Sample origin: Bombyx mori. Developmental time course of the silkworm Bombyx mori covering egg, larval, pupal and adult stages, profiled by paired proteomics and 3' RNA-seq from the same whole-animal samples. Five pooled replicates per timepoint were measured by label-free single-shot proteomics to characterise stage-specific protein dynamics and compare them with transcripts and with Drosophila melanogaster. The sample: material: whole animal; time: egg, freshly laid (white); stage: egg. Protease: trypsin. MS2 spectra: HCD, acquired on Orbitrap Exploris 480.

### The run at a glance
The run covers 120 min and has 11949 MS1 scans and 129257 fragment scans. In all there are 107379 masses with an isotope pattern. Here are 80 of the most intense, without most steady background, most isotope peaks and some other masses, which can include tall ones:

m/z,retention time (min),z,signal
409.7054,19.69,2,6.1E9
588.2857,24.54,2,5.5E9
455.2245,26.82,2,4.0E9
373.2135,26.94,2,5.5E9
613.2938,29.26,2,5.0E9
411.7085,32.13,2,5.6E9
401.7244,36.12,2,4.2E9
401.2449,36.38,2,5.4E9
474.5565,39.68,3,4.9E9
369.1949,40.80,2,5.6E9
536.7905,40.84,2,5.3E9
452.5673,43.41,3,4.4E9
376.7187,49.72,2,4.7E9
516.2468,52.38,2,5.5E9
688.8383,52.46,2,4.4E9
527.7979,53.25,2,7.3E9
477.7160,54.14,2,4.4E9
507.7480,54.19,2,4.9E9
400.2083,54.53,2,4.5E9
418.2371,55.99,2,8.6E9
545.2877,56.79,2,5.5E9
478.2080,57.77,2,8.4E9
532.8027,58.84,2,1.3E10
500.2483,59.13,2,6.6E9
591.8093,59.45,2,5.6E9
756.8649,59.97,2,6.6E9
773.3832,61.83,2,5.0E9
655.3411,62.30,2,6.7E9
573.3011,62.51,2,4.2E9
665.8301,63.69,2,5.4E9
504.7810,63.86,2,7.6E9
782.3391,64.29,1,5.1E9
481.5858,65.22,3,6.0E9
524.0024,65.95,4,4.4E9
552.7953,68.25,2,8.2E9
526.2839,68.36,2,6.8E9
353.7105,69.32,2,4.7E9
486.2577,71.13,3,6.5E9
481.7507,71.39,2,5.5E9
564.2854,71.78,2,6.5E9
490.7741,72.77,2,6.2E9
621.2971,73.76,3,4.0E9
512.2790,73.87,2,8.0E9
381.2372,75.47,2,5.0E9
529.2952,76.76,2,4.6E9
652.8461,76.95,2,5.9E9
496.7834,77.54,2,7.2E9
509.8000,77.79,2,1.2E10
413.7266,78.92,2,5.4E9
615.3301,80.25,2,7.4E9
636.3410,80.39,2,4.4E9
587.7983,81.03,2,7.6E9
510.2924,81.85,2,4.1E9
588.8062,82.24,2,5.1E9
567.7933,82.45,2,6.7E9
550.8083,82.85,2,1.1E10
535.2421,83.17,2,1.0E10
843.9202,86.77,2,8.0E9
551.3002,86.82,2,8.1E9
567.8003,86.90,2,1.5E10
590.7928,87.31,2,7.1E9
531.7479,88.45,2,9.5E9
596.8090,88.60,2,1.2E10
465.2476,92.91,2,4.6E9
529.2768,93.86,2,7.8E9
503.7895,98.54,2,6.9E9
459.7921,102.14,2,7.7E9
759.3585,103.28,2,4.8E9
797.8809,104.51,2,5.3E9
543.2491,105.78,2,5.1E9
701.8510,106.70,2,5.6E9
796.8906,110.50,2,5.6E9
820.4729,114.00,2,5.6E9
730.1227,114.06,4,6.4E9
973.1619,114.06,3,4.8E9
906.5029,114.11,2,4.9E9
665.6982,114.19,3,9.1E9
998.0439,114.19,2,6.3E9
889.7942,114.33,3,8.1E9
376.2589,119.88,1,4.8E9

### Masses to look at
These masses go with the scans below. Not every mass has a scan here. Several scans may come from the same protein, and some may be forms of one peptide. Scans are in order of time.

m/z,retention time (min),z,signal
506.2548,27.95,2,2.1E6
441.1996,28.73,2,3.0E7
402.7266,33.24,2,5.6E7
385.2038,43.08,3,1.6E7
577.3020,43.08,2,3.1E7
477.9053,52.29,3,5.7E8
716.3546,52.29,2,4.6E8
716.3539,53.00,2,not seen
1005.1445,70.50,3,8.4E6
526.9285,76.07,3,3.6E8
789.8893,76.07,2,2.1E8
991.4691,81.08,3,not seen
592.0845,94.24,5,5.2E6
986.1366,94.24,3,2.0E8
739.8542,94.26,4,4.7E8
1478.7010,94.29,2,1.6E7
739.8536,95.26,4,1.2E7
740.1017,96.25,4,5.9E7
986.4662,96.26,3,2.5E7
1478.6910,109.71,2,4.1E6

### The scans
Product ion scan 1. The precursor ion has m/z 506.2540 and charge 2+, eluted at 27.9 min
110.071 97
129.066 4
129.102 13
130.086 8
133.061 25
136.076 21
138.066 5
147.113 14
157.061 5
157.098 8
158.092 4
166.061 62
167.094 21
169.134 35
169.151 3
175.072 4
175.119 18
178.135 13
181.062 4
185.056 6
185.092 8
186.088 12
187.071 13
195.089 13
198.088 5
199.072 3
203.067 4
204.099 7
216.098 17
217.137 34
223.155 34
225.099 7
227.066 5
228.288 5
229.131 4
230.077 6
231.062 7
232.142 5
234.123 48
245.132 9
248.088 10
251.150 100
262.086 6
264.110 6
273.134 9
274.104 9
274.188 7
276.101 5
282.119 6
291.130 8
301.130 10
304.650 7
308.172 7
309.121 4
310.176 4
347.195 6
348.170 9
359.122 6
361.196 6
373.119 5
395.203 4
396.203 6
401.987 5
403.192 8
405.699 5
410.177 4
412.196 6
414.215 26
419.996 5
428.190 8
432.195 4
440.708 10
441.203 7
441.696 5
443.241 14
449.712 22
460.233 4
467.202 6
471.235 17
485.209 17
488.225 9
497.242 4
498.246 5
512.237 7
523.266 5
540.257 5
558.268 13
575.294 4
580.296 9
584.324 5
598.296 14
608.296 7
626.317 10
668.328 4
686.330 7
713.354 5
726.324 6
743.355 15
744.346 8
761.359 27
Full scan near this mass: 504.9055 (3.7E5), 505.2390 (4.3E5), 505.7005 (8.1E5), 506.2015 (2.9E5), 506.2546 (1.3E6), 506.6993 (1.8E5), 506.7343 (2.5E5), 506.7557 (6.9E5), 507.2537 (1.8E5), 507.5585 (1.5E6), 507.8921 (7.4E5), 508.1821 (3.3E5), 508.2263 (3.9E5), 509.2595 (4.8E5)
Peak assignments:
  204.10 y2 +QG
  291.13 y3 +S
  428.19 y4 +H
  485.21 y5 +G
  598.30 y6 +I
  761.36 y7 +Y
  449.71 y8^2 +H
  251.15 b2 +LH
  414.22 b3 +Y
  584.32 b5 +IG
  361.20 b6^2 +H
  186.09 y2-H2O
  187.07 y2-NH3
  274.10 y3-NH3
  410.18 y4-H2O
  467.20 y5-H2O
  743.36 y7-H2O
  440.71 y8-H2O^2
  441.20 y8-NH3^2
  396.20 b3-H2O
  460.23 b8-NH3^2
  223.16 a2
  167.09 internal GH-CO
  195.09 internal GH
  198.09 internal SQ-H2O
  216.10 internal SQ
  225.10 internal HS
  264.11 internal GHS-H2O
  273.13 internal HY-CO
  282.12 internal GHS
  301.13 internal HY
  308.17 internal IGH
  395.20 internal IGHS
  471.24 internal HYIG
  110.07 H immonium
  136.08 Y immonium
Candidates, best first:
1. LHYIGHSQG, 0.99
Protein: Egg-specific protein (693022, Q17219)

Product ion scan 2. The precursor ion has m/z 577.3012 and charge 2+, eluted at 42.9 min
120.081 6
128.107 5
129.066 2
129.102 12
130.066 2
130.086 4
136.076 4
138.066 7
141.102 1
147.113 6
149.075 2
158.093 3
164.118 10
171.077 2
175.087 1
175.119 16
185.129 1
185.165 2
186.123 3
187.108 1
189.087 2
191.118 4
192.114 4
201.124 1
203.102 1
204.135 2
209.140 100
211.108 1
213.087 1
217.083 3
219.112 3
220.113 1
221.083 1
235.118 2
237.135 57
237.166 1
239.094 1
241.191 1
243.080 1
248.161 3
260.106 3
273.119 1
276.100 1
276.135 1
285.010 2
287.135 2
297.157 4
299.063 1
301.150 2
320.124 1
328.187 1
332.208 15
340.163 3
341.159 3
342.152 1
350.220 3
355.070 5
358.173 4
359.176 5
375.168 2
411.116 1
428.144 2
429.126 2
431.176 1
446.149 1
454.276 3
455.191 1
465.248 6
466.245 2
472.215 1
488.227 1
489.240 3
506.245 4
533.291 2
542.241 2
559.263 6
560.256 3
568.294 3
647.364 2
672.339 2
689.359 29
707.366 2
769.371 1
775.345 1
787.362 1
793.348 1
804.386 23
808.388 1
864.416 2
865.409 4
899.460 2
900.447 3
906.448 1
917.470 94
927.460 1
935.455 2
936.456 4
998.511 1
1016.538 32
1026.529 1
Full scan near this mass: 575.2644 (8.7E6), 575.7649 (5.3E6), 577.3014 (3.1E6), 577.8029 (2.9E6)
Peak assignments:
  175.12 y1 +R
  489.24 y4 +GQE
  689.36 y6 +IS
  804.39 y7 +D
  917.47 y8 +L
  1016.54 y9 +V
  237.14 b2 +HV
  350.22 b3 +L
  465.25 b4 +D
  158.09 y1-NH3
  287.14 y2-NH3
  472.22 y4-NH3
  672.34 y6-NH3
  787.36 y7-NH3
  899.46 y8-H2O
  900.45 y8-NH3
  332.21 b3-H2O
  209.14 a2
  568.29 precursor-H2O^2
  201.12 internal IS
  273.12 internal SGQ
  328.19 internal VLD
Candidates, best first:
1. HVLDISGQER, 0.99
Protein: Egg-specific protein (693022, Q17219)

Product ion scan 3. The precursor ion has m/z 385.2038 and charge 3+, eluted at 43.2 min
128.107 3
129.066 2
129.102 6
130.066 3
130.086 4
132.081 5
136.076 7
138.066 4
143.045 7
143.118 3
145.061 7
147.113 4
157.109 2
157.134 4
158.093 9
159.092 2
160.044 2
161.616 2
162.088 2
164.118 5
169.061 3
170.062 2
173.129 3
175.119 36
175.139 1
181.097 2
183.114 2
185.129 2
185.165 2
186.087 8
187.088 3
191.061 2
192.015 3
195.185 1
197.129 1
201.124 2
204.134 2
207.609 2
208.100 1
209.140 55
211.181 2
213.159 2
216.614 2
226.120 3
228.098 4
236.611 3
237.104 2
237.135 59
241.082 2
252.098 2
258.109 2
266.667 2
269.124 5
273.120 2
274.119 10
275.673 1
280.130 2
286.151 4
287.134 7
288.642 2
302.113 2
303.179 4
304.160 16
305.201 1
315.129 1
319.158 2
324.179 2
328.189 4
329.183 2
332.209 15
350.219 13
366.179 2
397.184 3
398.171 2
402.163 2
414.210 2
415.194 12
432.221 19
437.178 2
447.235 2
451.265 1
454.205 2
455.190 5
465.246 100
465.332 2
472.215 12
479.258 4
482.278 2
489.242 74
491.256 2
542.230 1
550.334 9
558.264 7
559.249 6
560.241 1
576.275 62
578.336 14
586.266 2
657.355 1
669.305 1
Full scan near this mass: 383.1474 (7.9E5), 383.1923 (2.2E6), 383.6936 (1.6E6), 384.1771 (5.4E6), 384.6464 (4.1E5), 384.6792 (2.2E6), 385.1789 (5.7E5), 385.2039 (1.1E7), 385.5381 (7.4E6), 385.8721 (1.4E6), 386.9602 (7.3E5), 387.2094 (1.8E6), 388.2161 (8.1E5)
The same neutral mass as scan 2, at another charge and at about the same time. The peaks in common include that scan's b2, b3, b4, y1 and y4.
Peak assignments:
  175.12 y1 +R
  304.16 y2 +E
  432.22 y3 +Q
  216.61 y3^2
  489.24 y4 +G
  576.28 y5 +S
  288.64 y5^2
  237.14 b2 +HV
  350.22 b3 +L
  465.25 b4 +D
  578.34 b5 +I
  157.11 y1-H2O
  158.09 y1-NH3
  286.15 y2-H2O
  287.13 y2-NH3
  414.21 y3-H2O
  415.19 y3-NH3
  207.61 y3-H2O^2
  208.10 y3-NH3^2
  472.22 y4-NH3
  236.61 y4-NH3^2
  558.26 y5-H2O
  559.25 y5-NH3
  280.13 y5-NH3^2
  332.21 b3-H2O
  447.24 b4-H2O
  324.18 b6-H2O^2
  209.14 a2
  550.33 a5
  145.06 internal SG
  173.13 internal IS-CO
  183.11 internal IS-H2O
  185.17 internal VL-CO
  186.09 internal GQ
  201.12 internal IS
  213.16 internal VL
  258.11 internal QE
  273.12 internal SGQ
  315.13 internal GQE
  328.19 internal VLD
  402.16 internal SGQE
Candidates, best first:
1. HVLDISGQER, 0.99
Protein: Egg-specific protein (693022, Q17219)

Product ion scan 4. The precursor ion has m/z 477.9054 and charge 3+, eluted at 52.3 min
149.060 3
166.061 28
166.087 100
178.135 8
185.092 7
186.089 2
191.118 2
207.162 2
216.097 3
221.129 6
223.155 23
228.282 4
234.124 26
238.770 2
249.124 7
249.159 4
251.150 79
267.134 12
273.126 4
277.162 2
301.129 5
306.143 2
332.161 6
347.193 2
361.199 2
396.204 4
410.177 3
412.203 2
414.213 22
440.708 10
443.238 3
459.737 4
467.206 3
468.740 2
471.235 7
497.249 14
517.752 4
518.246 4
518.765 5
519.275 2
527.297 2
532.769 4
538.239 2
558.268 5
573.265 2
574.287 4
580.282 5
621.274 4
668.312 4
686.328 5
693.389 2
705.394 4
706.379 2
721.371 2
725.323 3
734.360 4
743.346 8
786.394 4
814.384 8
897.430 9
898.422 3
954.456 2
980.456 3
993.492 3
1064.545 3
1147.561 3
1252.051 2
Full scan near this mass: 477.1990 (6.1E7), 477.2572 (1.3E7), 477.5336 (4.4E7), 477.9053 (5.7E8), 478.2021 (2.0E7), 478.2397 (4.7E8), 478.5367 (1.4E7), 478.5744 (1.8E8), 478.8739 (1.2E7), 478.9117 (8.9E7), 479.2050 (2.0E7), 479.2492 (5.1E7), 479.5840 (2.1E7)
Peak assignments:
  166.09 y1 +F
  267.13 y2 +T
  251.15 b2 +LH
  414.21 b3 +Y
  527.30 b4 +I
  468.74 b8^2
  993.49 b9 +G
  497.25 b9^2
  532.77 b10^2 +A
  249.12 y2-H2O
  396.20 b3-H2O
  459.74 b8-H2O^2
  1147.56 b11-H2O
  574.29 b11-H2O^2
  223.16 a2
  186.09 internal QG
  216.10 internal SQ
  301.13 internal HY
  410.18 internal GHSQ
  471.24 internal HYIG
Candidates, best first:
1. LHYIGHSQGATTF, 0.99
Protein: Egg-specific protein (693022, Q17219)

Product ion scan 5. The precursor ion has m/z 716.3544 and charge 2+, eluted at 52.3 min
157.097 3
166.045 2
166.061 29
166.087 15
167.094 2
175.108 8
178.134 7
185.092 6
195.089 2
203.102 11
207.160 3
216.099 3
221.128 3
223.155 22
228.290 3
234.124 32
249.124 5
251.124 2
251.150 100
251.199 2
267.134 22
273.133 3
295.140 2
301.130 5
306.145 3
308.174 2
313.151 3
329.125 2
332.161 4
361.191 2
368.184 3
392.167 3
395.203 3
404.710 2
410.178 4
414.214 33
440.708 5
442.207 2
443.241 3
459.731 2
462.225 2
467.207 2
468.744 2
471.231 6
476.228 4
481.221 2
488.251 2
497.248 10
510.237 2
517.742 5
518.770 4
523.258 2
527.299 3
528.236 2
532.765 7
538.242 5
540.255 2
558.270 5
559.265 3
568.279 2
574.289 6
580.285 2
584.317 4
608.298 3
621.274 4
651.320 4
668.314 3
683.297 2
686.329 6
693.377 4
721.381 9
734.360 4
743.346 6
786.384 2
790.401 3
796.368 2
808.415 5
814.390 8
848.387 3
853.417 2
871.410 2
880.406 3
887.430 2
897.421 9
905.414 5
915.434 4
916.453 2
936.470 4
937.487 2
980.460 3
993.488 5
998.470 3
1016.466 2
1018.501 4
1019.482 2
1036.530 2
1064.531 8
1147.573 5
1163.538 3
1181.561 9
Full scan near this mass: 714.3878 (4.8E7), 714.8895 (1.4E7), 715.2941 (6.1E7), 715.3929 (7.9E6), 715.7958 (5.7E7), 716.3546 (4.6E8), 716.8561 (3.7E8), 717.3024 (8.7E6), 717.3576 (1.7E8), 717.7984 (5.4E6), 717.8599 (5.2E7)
The same neutral mass as scan 4, in a different charge state and at about the same time. Recurring here: scan 4's b3, b4, b8^2, b9, b9^2, b10^2, y1 and y2.
Peak assignments:
  166.09 y1 +F
  267.13 y2 +T
  368.18 y3 +T
  848.39 y8
  905.41 y9 +G
  1018.50 y10 +I
  1181.56 y11 +Y
  251.15 b2 +LH
  414.21 b3 +Y
  527.30 b4 +I
  584.32 b5 +G
  721.38 b6 +H
  361.19 b6^2
  808.42 b7 +S
  404.71 b7^2
  936.47 b8 +Q
  468.74 b8^2
  993.49 b9 +G
  497.25 b9^2
  1064.53 b10 +A
  532.77 b10^2
  249.12 y2-H2O
  1163.54 y11-H2O
  790.40 b7-H2O
  459.73 b8-H2O^2
  488.25 b9-H2O^2
  1147.57 b11-H2O
  574.29 b11-H2O^2
  223.16 a2
  1036.53 a10
  167.09 internal GH-CO
  175.11 internal TT-CO
  185.09 internal TT-H2O
  195.09 internal GH
  203.10 internal TT
  216.10 internal SQ
  273.13 internal HY-CO
  301.13 internal HY
  308.17 internal IGH
  395.20 internal IGHS
  410.18 internal GHSQ
Candidates, best first:
1. LHYIGHSQGATTF, 0.99
Protein: Egg-specific protein (693022, Q17219)

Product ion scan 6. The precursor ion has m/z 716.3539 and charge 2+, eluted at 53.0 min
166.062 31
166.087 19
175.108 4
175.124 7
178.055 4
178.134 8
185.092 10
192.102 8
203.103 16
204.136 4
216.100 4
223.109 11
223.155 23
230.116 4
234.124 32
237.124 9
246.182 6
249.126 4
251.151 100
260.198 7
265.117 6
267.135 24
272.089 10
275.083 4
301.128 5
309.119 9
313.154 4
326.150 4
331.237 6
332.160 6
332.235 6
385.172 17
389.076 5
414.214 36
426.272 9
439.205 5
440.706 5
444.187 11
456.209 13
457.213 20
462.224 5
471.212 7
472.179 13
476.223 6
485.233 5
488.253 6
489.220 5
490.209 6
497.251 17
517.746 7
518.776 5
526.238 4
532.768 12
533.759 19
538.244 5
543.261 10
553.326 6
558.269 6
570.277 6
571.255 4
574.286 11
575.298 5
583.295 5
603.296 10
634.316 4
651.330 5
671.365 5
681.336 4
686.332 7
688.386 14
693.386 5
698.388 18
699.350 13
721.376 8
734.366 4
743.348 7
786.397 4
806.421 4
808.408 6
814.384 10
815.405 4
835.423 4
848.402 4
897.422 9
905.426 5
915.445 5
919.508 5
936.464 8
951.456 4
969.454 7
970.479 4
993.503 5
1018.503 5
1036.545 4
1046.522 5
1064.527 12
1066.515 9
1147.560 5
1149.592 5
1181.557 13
Same precursor as scan 5. Recurring here: that scan's b10, b10^2, y1, y2, y8, y9, y10 and y11.
Peak assignments:
  166.09 y1 +F
  267.14 y2 +T
  848.40 y8
  905.43 y9 +G
  1018.50 y10 +I
  1181.56 y11 +Y
  251.15 b2 +LH
  414.21 b3 +Y
  721.38 b6 +IGH
  808.41 b7 +S
  936.46 b8 +Q
  993.50 b9 +G
  497.25 b9^2
  1064.53 b10 +A
  532.77 b10^2
  583.30 b11^2 +T
  249.13 y2-H2O
  488.25 b9-H2O^2
  1046.52 b10-H2O
  1147.56 b11-H2O
  574.29 b11-H2O^2
  223.16 a2
  693.39 a6
  230.12 internal GAT
Candidates, best first:
1. LHYIGHSQGATTF, 0.99
Protein: Egg-specific protein (693022, Q17219)

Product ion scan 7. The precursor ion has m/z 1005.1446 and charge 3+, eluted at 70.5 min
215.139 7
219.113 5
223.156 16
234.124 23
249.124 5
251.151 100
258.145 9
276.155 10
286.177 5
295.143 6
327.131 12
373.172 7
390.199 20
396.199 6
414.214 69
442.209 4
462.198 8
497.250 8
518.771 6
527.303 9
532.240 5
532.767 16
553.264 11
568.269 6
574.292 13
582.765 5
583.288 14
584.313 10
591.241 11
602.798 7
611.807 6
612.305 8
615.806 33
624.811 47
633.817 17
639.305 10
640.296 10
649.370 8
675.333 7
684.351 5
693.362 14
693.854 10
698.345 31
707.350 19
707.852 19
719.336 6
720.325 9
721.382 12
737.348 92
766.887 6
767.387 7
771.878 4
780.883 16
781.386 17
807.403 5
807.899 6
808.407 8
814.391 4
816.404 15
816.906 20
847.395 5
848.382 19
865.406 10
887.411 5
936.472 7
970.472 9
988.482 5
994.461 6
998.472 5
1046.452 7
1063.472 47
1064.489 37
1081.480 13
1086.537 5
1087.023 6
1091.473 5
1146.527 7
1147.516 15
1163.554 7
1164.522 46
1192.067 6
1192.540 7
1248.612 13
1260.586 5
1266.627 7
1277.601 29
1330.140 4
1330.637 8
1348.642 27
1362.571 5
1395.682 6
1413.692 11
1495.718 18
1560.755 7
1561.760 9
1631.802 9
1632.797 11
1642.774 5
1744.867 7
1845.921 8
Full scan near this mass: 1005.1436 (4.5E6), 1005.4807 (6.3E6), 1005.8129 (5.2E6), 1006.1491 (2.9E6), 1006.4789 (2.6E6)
Peak assignments: none made
Candidates, best first: no confident match

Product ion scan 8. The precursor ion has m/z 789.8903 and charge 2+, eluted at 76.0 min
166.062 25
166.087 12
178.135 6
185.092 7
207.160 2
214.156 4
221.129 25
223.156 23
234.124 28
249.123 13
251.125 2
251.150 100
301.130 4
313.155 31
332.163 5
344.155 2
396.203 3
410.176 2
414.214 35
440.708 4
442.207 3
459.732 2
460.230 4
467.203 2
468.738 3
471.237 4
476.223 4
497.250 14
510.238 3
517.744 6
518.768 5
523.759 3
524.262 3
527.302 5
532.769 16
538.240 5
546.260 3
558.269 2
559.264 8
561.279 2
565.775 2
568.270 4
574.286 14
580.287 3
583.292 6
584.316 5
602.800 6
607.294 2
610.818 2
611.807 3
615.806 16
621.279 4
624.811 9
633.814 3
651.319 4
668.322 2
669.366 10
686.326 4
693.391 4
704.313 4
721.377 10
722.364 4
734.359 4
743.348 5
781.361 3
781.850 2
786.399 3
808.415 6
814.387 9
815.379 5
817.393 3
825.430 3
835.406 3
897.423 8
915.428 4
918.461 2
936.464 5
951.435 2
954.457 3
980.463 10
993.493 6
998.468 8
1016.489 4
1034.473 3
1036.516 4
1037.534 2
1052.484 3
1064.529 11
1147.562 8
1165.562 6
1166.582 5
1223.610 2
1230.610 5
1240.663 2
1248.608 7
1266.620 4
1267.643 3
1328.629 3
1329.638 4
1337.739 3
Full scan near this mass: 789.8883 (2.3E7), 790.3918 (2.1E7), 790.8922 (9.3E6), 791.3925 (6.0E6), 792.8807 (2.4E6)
Compared with scan 4, this peptide measures about 147.07 Da heavier. Recurring here: that scan's b2, b3, b4, b8^2, b9, b9^2, b10^2 and y1.
Peak assignments:
  166.09 y1 +F
  313.16 y2 +F
  1052.48 y10
  1328.63 y12 +YI
  251.15 b2 +LH
  414.21 b3 +Y
  527.30 b4 +I
  584.32 b5 +G
  721.38 b6 +H
  808.42 b7 +S
  936.46 b8 +Q
  468.74 b8^2
  993.49 b9 +G
  497.25 b9^2
  1064.53 b10 +A
  532.77 b10^2
  1165.56 b11 +T
  583.29 b11^2
  1266.62 b12 +T
  633.81 b12^2
  568.27 y5-H2O
  1034.47 y10-H2O
  517.74 y10-H2O^2
  396.20 b3-H2O
  918.46 b8-H2O
  459.73 b8-H2O^2
  460.23 b8-NH3^2
  523.76 b10-H2O^2
  524.26 b10-NH3^2
  1147.56 b11-H2O
  574.29 b11-H2O^2
  1248.61 b12-H2O
  624.81 b12-H2O^2
  223.16 a2
  221.13 internal TF-CO
  249.12 internal TF
  301.13 internal HY
  344.16 internal SQGA
  410.18 internal GHSQ
  471.24 internal HYIG
  1329.64 y12 13C
Candidates, best first:
1. LHYIGHSQGATTFF, 0.99
Protein: Egg-specific protein (693022, Q17219)

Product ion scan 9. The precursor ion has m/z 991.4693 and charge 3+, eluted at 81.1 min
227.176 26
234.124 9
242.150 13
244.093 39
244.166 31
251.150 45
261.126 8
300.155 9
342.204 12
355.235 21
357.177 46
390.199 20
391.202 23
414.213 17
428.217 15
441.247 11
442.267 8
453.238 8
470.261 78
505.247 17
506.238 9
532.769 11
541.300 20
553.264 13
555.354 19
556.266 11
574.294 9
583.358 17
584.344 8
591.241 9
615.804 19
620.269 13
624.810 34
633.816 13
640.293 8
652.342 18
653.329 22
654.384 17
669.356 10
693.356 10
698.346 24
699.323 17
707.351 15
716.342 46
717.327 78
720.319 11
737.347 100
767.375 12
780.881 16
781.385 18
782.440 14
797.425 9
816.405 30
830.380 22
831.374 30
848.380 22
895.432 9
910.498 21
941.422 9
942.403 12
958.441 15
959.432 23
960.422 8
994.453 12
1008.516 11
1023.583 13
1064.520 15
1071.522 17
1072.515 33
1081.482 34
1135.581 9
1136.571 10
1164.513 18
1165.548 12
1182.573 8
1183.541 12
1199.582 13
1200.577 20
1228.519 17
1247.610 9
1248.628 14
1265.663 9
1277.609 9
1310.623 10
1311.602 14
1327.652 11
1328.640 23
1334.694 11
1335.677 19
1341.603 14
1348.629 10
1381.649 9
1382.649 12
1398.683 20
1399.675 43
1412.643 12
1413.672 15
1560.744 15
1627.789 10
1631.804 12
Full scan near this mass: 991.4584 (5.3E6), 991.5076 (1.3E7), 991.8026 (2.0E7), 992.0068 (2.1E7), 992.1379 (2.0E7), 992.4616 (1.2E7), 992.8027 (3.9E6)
Relative to scan 8, this peptide measures about 1393.62 Da heavier. Shared peaks include scan 8's b2, b3, b10, b10^2 and b12^2.
Peak assignments:
  390.20 y3 +NEK
  553.26 y4 +Y
  640.29 y5 +S
  737.35 y6 +P
  994.45 y8 +EQ
  1081.48 y9 +S
  1228.52 y10 +M(ox)
  1341.60 y11 +L
  1412.64 y12 +A
  251.15 b2 +LH
  414.21 b3 +Y
  1064.52 b10
  532.77 b10^2
  633.82 b12^2 +TT
  707.35 b13^2 +F
  1560.74 b14 +F
  780.88 b14^2
  1631.80 b15 +A
  816.41 b15^2
  720.32 y6-NH3
  848.38 y7-NH3
  1164.51 y10-CH4SO
  1277.61 y11-CH4SO
  574.29 b11-H2O^2
  1248.63 b12-H2O
  624.81 b12-H2O^2
  698.35 b13-H2O^2
  591.24 internal PSYNE
  781.39 b14^2 13C
Candidates, best first:
1. LHYIGHSQGATTFFALM(ox)SEQPSYNEK, 0.99
Protein: Egg-specific protein (693022, Q17219)
Probably mixed in: ILQDIAQQLQNPNNM(ox)PK, charge 2, m/z 991.01; its peaks: b2 227.18, y2 244.17, b3 355.24, y3 391.20, b4 470.26, y4 505.25, b6 654.38, y6 716.34, b7 782.44, y7 830.38, b8 910.50, y8 958.44, b9 1023.58, y9 1071.52, y10 1199.58, y11 1327.65, y12 1398.68

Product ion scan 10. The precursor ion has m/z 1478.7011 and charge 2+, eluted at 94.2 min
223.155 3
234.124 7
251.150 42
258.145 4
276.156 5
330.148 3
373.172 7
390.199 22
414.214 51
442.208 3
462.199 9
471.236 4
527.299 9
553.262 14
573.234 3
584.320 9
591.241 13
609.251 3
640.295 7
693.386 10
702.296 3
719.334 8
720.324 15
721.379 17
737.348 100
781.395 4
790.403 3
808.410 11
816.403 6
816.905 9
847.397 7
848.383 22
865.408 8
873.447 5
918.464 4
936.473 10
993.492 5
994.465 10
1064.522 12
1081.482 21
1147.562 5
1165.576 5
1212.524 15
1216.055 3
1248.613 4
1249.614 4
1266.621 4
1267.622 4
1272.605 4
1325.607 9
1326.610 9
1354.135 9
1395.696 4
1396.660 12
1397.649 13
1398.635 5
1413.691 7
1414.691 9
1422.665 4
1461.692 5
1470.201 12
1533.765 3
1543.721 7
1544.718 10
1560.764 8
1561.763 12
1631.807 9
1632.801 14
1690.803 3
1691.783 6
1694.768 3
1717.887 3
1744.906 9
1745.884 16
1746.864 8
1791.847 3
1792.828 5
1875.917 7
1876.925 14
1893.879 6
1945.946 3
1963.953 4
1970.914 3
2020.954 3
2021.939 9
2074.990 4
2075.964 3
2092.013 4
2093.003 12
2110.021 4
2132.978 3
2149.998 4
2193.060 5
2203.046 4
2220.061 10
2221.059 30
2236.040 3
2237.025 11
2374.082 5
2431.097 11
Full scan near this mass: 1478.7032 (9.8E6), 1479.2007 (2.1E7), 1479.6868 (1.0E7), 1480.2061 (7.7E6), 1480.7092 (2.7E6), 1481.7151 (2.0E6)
Against scan 9, the neutral mass is about 16.00 Da lighter. Shared peaks include scan 9's b14, b15, b15^2, y3, y4, y5, y6 and y9. Shifted by that mass: that scan's y10 to 1212.52, y11 to 1325.61, y12 to 1396.66.
Peak assignments:
  276.16 y2 +EK
  390.20 y3 +N
  553.26 y4 +Y
  640.30 y5 +S
  737.35 y6 +P
  865.41 y7 +Q
  1081.48 y9 +SE
  1212.52 y10 +M
  1325.61 y11 +L
  1396.66 y12 +A
  1543.72 y13 +F
  1791.85 y15 +TF
  2020.95 y18 +GAT
  2236.04 y20 +SQ
  251.15 b2 +LH
  414.21 b3 +Y
  527.30 b4 +I
  584.32 b5 +G
  721.38 b6 +H
  808.41 b7 +S
  936.47 b8 +Q
  993.49 b9 +G
  1064.52 b10 +A
  1165.58 b11 +T
  1266.62 b12 +T
  1413.69 b13 +F
  1560.76 b14 +F
  1631.81 b15 +A
  816.40 b15^2
  1875.92 b17 +LM
  2092.01 b19 +SE
  2220.06 b20 +Q
  258.15 y2-H2O
  373.17 y3-NH3
  719.33 y6-H2O
  720.32 y6-NH3
  847.40 y7-H2O
  848.38 y7-NH3
  790.40 b7-H2O
  918.46 b8-H2O
  1147.56 b11-H2O
  1248.61 b12-H2O
  1395.70 b13-H2O
  1945.95 b18-NH3
  2074.99 b19-NH3
  2203.05 b20-NH3
  223.16 a2
  693.39 a6
  1470.20 precursor-NH3^2
  462.20 internal PSYN
  471.24 internal HYIG
  591.24 internal PSYNE
  816.91 b15^2 13C
  1249.61 b12-H2O 13C
  1267.62 b12 13C
  1326.61 y11 13C
  1414.69 b13 13C
  1544.72 y13 13C
  1561.76 b14 13C
  1632.80 b15 13C
  1876.93 b17 13C
Candidates, best first:
1. LHYIGHSQGATTFFALMSEQPSYNEK, 0.99
Protein: Egg-specific protein (693022, Q17219)

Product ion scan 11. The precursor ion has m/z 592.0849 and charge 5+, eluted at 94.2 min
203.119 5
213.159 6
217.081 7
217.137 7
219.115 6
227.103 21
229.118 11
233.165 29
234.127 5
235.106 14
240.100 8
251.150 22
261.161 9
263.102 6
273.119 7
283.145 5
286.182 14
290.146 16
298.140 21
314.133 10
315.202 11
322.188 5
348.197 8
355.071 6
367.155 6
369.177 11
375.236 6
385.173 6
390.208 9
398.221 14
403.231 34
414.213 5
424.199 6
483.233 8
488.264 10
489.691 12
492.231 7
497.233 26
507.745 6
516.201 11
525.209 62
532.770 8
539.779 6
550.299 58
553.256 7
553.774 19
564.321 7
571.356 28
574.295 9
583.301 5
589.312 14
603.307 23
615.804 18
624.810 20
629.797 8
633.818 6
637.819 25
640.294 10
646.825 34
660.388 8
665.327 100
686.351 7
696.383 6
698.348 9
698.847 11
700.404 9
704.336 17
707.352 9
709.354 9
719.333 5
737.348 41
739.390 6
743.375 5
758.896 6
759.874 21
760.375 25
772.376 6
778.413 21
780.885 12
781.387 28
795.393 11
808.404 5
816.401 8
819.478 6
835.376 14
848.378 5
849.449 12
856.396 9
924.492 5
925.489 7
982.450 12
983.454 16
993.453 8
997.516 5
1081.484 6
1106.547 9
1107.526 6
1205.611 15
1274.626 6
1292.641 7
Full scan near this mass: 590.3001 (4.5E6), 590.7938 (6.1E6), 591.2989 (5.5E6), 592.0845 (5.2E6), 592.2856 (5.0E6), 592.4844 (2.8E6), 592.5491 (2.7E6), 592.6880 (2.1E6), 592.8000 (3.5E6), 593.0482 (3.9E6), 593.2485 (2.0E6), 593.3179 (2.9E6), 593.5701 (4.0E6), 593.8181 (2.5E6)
The same neutral mass as scan 10, at another charge and at about the same time. The peaks in common include scan 10's b2, b3, b7, b15^2, y4, y5, y6 and y9.
Peak assignments:
  553.26 y4
  640.29 y5 +S
  737.35 y6 +P
  369.18 y6^2
  1081.48 y9 +SEQ
  982.45 y17^2
  251.15 b2 +LH
  414.21 b3 +Y
  808.40 b7
  532.77 b10^2 +QGA
  583.30 b11^2 +T
  633.82 b12^2 +T
  707.35 b13^2 +F
  780.89 b14^2 +F
  816.40 b15^2 +A
  856.40 b23^3
  719.33 y6-H2O
  848.38 y7-NH3
  424.20 y7-H2O^2
  574.30 b11-H2O^2
  624.81 b12-H2O^2
  698.35 b13-H2O^2
  698.85 b13-NH3^2
  772.38 b14-NH3^2
Candidates, best first:
1. LHYIGHSQGATTFFALMSEQPSYNEK, 0.99
Protein: Egg-specific protein (693022, Q17219)

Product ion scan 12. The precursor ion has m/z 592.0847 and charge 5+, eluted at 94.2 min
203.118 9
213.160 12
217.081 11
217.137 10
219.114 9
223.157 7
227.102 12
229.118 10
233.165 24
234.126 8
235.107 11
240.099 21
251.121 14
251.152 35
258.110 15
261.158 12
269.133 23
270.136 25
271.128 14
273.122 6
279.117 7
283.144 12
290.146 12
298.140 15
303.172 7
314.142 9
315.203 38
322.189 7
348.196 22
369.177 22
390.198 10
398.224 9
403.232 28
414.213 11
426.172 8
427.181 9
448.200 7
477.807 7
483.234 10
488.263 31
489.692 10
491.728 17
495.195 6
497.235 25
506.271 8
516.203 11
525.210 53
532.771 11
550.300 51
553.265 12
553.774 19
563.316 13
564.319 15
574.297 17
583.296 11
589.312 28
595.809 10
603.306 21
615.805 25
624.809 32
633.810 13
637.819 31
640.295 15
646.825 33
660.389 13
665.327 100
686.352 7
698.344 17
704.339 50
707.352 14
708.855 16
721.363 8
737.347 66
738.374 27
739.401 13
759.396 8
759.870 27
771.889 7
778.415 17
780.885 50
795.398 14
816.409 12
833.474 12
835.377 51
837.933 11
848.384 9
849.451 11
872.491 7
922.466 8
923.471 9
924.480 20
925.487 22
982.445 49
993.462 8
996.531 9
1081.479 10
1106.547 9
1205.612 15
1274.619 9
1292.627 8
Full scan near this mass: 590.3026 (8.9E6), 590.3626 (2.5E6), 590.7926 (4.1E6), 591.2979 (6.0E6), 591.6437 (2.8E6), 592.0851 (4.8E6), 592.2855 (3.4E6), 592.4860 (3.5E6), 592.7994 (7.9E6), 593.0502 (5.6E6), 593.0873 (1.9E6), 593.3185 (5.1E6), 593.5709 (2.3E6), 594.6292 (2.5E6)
Same neutral mass as scan 10, in a different charge state and at about the same time. Shared peaks include scan 10's b2, b3, b15^2, y3, y4, y5, y6 and y9.
Peak assignments:
  390.20 y3 +NEK
  553.27 y4 +Y
  640.30 y5 +S
  737.35 y6 +P
  369.18 y6^2
  1081.48 y9 +SEQ
  982.45 y17^2
  848.38 y23^3
  251.15 b2 +LH
  414.21 b3 +Y
  270.14 b7^3
  532.77 b10^2 +QGA
  583.30 b11^2 +T
  633.81 b12^2 +T
  707.35 b13^2 +F
  780.89 b14^2 +F
  816.41 b15^2 +A
  574.30 b11-H2O^2
  624.81 b12-H2O^2
  698.34 b13-H2O^2
  771.89 b14-H2O^2
  223.16 a2
  273.12 internal SQG
Candidates, best first:
1. LHYIGHSQGATTFFALMSEQPSYNEK, 0.99
Protein: Egg-specific protein (693022, Q17219)

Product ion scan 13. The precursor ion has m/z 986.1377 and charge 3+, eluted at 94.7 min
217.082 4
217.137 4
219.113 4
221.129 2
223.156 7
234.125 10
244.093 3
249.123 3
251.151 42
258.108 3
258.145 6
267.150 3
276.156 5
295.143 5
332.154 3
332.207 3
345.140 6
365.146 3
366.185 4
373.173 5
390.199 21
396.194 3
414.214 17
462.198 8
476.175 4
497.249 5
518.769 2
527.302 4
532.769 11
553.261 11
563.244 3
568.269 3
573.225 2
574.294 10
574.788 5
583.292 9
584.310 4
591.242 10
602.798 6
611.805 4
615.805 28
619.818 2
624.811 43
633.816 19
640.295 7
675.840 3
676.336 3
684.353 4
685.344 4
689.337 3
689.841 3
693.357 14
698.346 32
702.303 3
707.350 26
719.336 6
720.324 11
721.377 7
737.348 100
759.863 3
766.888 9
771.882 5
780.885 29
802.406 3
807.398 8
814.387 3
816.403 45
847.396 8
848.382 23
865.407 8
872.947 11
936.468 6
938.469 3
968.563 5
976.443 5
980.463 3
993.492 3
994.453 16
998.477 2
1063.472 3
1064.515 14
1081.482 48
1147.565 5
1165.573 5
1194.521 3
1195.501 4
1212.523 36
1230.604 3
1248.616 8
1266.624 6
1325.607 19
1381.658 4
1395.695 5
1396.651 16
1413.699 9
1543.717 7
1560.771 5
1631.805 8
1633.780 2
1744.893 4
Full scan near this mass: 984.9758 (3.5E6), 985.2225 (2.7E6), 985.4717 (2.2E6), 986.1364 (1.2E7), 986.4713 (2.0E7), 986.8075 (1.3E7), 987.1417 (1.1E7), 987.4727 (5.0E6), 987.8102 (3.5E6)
The same neutral mass as scan 11, in a different charge state and at about the same time. Recurring here: scan 11's b12^2, b13^2, b14^2, b15^2, y4, y5, y6 and y9.
Peak assignments:
  276.16 y2 +EK
  390.20 y3 +N
  553.26 y4 +Y
  640.30 y5 +S
  737.35 y6 +P
  865.41 y7 +Q
  994.45 y8 +E
  1081.48 y9 +S
  1212.52 y10 +M
  1325.61 y11 +L
  1396.65 y12 +A
  1543.72 y13 +F
  251.15 b2 +LH
  414.21 b3 +Y
  527.30 b4 +I
  721.38 b6 +GH
  936.47 b8 +SQ
  993.49 b9 +G
  497.25 b9^2
  532.77 b10^2 +A
  1165.57 b11 +T
  583.29 b11^2
  1266.62 b12 +T
  633.82 b12^2
  1413.70 b13 +F
  707.35 b13^2
  1560.77 b14 +F
  780.89 b14^2
  1631.81 b15 +A
  816.40 b15^2
  1744.89 b16 +L
  872.95 b16^2
  938.47 b17^2 +M
  258.15 y2-H2O
  373.17 y3-NH3
  719.34 y6-H2O
  720.32 y6-NH3
  847.40 y7-H2O
  848.38 y7-NH3
  976.44 y8-H2O
  1063.47 y9-H2O
  1194.52 y10-H2O
  1195.50 y10-NH3
  1147.57 b11-H2O
  1248.62 b12-H2O
  624.81 b12-H2O^2
  1395.70 b13-H2O
  698.35 b13-H2O^2
  771.88 b14-H2O^2
  807.40 b15-H2O^2
  223.16 a2
  980.46 precursor-NH3^3
  217.08 internal SE
  219.11 internal FA
  221.13 internal TF-CO
  244.09 internal NE
  249.12 internal TF
  258.11 internal EQ
  267.15 internal FF-CO
  295.14 internal FF
  345.14 internal SEQ
  365.15 internal SYN
  366.19 internal FFA
  396.19 internal TFF
  462.20 internal PSYN
  591.24 internal PSYNE
Candidates, best first:
1. LHYIGHSQGATTFFALMSEQPSYNEK, 0.99
Protein: Egg-specific protein (693022, Q17219)

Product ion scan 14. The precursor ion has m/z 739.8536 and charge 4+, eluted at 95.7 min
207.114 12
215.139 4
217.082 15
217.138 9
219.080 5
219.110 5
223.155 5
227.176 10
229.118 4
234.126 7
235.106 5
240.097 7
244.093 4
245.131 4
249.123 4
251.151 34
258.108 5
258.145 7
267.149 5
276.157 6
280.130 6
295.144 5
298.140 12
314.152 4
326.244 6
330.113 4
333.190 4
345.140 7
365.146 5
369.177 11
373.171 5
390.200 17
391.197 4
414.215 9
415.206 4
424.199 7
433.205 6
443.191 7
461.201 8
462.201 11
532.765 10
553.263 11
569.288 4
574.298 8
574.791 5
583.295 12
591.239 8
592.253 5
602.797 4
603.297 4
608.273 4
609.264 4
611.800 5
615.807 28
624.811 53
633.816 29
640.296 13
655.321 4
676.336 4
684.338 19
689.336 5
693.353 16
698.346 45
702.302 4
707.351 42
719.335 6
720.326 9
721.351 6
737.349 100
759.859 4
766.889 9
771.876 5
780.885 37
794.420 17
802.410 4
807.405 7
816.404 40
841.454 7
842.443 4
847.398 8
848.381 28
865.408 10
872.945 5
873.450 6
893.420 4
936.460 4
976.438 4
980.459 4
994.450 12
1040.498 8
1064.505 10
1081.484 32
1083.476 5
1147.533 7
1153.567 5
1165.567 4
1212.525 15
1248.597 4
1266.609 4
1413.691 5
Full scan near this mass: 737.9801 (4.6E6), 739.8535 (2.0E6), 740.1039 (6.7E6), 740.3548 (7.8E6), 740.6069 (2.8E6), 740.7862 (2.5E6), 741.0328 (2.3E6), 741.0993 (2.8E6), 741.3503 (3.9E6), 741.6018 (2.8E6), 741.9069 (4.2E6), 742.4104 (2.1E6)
The same neutral mass as scan 12, in a different charge state. Recurring here: scan 12's b14^2, b15^2, y3, y4, y5, y6, y6^2 and y9.
Peak assignments:
  276.16 y2 +EK
  390.20 y3 +N
  553.26 y4 +Y
  640.30 y5 +S
  737.35 y6 +P
  369.18 y6^2
  865.41 y7 +Q
  433.21 y7^2
  994.45 y8 +E
  1081.48 y9 +S
  1212.53 y10 +M
  251.15 b2 +LH
  414.22 b3 +Y
  936.46 b8
  532.77 b10^2 +GA
  1165.57 b11 +T
  583.30 b11^2
  633.82 b12^2 +T
  1413.69 b13 +F
  707.35 b13^2
  780.89 b14^2 +F
  816.40 b15^2 +A
  872.95 b16^2 +L
  258.15 y2-H2O
  373.17 y3-NH3
  719.34 y6-H2O
  720.33 y6-NH3
  847.40 y7-H2O
  848.38 y7-NH3
  424.20 y7-H2O^2
  976.44 y8-H2O
  624.81 b12-H2O^2
  698.35 b13-H2O^2
  771.88 b14-H2O^2
  807.41 b15-H2O^2
  223.16 a2
  217.08 internal SE
  217.14 internal LM-CO
  219.08 internal MS
  240.10 internal EQ-H2O
  244.09 internal NE
  245.13 internal LM
  249.12 internal TF
  258.11 internal EQ
  267.15 internal FF-CO
  295.14 internal FF
  345.14 internal SEQ
  365.15 internal SYN
  462.20 internal PSYN
  591.24 internal PSYNE
  873.45 b16^2 13C
Candidates, best first:
1. LHYIGHSQGATTFFALMSEQPSYNEK, 0.99
Protein: Egg-specific protein (693022, Q17219)

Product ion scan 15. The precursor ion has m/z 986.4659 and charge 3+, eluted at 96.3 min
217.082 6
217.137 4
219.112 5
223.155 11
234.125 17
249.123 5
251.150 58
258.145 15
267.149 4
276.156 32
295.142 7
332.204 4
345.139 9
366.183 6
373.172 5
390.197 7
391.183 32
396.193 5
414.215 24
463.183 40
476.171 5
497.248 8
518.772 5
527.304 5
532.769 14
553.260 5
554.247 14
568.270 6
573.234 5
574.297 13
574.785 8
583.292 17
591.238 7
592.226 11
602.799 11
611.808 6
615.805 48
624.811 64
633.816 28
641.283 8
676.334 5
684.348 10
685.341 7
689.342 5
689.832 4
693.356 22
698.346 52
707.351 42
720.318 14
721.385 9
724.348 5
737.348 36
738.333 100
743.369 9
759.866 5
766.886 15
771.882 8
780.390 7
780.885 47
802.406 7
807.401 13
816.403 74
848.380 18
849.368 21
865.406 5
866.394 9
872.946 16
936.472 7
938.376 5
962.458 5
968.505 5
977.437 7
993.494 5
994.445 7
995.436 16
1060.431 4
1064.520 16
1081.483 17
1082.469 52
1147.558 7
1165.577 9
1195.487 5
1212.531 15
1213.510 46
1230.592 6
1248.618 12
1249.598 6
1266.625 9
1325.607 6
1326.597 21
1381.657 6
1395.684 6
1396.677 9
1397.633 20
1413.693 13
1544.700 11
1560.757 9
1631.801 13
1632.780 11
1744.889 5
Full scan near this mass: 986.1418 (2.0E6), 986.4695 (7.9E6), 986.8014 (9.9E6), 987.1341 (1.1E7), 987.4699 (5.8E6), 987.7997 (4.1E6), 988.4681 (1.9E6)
Relative to scan 13, this peptide measures about 0.98 Da heavier. The peaks in common include that scan's b13^2, b14, b14^2, b15, b15^2, b16, b16^2 and y2. Moved by the same mass: that scan's y3 to 391.18, y4 to 554.25, y5 to 641.28, y6 to 738.33, y7 to 866.39.
Peak assignments:
  276.16 y2 +EK
  391.18 y3 +N(deam)
  554.25 y4 +Y
  641.28 y5 +S
  738.33 y6 +P
  866.39 y7 +Q
  995.44 y8 +E
  1082.47 y9 +S
  1213.51 y10 +M
  1326.60 y11 +L
  1397.63 y12 +A
  1544.70 y13 +F
  251.15 b2 +LH
  414.22 b3 +Y
  527.30 b4 +I
  721.39 b6 +GH
  936.47 b8 +SQ
  993.49 b9 +G
  497.25 b9^2
  1064.52 b10 +A
  532.77 b10^2
  1165.58 b11 +T
  583.29 b11^2
  1266.63 b12 +T
  633.82 b12^2
  1413.69 b13 +F
  707.35 b13^2
  1560.76 b14 +F
  780.89 b14^2
  1631.80 b15 +A
  816.40 b15^2
  1744.89 b16 +L
  872.95 b16^2
  258.15 y2-H2O
  373.17 y3-H2O
  720.32 y6-H2O
  848.38 y7-H2O
  849.37 y7-NH3
  1195.49 y10-H2O
  1147.56 b11-H2O
  574.79 b11-NH3^2
  1248.62 b12-H2O
  1249.60 b12-NH3
  624.81 b12-H2O^2
  1395.68 b13-H2O
  1396.68 b13-NH3
  698.35 b13-H2O^2
  771.88 b14-H2O^2
  807.40 b15-H2O^2
  223.16 a2
  217.08 internal SE
  219.11 internal FA
  249.12 internal TF
  267.15 internal FF-CO
  295.14 internal FF
  345.14 internal SEQ
  366.18 internal FFA
  396.19 internal TFF
  463.18 internal PSYN(deam)
  592.23 internal PSYN(deam)E
Candidates, best first:
1. LHYIGHSQGATTFFALMSEQPSYN(deam)EK, 0.98
Protein: Egg-specific protein (693022, Q17219)

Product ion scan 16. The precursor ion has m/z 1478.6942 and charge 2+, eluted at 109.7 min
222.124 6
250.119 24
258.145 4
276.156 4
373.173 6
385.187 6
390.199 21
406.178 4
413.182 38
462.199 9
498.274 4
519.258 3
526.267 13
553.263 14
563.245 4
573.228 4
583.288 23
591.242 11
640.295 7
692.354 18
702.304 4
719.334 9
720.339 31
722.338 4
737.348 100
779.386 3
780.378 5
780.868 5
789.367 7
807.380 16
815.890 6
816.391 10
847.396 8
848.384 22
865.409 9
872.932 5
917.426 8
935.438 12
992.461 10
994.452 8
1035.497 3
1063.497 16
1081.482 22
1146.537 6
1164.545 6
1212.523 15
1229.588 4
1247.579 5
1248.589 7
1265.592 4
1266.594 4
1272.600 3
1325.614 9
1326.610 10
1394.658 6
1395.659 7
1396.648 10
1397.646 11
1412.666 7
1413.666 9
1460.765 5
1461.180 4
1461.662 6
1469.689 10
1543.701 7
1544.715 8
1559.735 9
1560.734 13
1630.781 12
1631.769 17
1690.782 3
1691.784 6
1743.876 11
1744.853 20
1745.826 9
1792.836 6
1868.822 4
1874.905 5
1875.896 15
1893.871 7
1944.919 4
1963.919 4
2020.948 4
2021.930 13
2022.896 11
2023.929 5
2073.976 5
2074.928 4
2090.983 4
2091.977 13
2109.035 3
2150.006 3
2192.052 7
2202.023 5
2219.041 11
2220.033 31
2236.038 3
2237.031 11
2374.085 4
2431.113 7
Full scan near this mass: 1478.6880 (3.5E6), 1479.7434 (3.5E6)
The same neutral mass as scan 14, at another charge, but 14 min later. Shared peaks include scan 14's y3, y4, y5, y6, y7, y8, y9 and y10.
Peak assignments:
  276.16 y2 +EK
  390.20 y3 +N
  553.26 y4 +Y
  640.30 y5 +S
  737.35 y6 +P
  865.41 y7 +Q
  994.45 y8 +E
  1081.48 y9 +S
  1212.52 y10 +M
  1325.61 y11 +L
  1396.65 y12 +A
  1543.70 y13 +F
  1690.78 y14 +F
  1963.92 y17 +ATT
  2020.95 y18 +G
  2236.04 y20 +SQ
  1413.67 b13
  1560.73 b14 +F
  780.87 b14^2
  1631.77 b15 +A
  816.39 b15^2
  1744.85 b16 +L
  872.93 b16^2
  1875.90 b17 +M
  2091.98 b19 +SE
  2220.03 b20 +Q
  258.15 y2-H2O
  373.17 y3-NH3
  719.33 y6-H2O
  847.40 y7-H2O
  848.38 y7-NH3
  1248.59 b12-H2O
  1395.66 b13-H2O
  1944.92 b18-H2O
  2073.98 b19-H2O
  2074.93 b19-NH3
  2202.02 b20-H2O
  2192.05 a20
  1469.69 precursor-H2O^2
  462.20 internal PSYN
  591.24 internal PSYNE
  1326.61 y11 13C
  1397.65 y12 13C
  1544.72 y13 13C
  1691.78 y14 13C
Candidates, best first:
1. LHYIGHSQGATTFFALMSEQPSYNEK, 0.99
Protein: Egg-specific protein (693022, Q17219)

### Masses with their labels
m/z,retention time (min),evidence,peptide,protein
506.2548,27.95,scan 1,LHYIGHSQG,Egg-specific protein (Q17219)
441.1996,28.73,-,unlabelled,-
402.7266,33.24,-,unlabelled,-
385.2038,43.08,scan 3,HVLDISGQER,Egg-specific protein (Q17219)
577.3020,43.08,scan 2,HVLDISGQER,Egg-specific protein (Q17219)
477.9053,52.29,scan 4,LHYIGHSQGATTF,Egg-specific protein (Q17219)
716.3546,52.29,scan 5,LHYIGHSQGATTF,Egg-specific protein (Q17219)
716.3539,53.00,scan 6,LHYIGHSQGATTF,Egg-specific protein (Q17219)
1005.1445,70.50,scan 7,unlabelled,-
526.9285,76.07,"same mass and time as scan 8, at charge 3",LHYIGHSQGATTFF,Egg-specific protein (Q17219)
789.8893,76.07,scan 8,LHYIGHSQGATTFF,Egg-specific protein (Q17219)
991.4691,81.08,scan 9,LHYIGHSQGATTFFALM(ox)SEQPSYNEK,Egg-specific protein (Q17219)
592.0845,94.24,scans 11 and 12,LHYIGHSQGATTFFALMSEQPSYNEK,Egg-specific protein (Q17219)
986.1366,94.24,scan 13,LHYIGHSQGATTFFALMSEQPSYNEK,Egg-specific protein (Q17219)
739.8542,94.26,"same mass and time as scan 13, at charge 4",LHYIGHSQGATTFFALMSEQPSYNEK,Egg-specific protein (Q17219)
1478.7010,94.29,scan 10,LHYIGHSQGATTFFALMSEQPSYNEK,Egg-specific protein (Q17219)
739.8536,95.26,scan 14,LHYIGHSQGATTFFALMSEQPSYNEK,Egg-specific protein (Q17219)
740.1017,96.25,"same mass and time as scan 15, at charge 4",LHYIGHSQGATTFFALMSEQPSYN(deam)EK,Egg-specific protein (Q17219)
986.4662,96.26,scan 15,LHYIGHSQGATTFFALMSEQPSYN(deam)EK,Egg-specific protein (Q17219)
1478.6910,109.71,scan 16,LHYIGHSQGATTFFALMSEQPSYNEK,Egg-specific protein (Q17219)

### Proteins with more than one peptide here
- Scans 1, 2, 3, 4, 5, 6, 8, 9, 10, 11, 12, 13, 14, 15 and 16: 5 peptides of Egg-specific protein (693022, Q17219). These scans cover residues 312-347 of its 559 residues.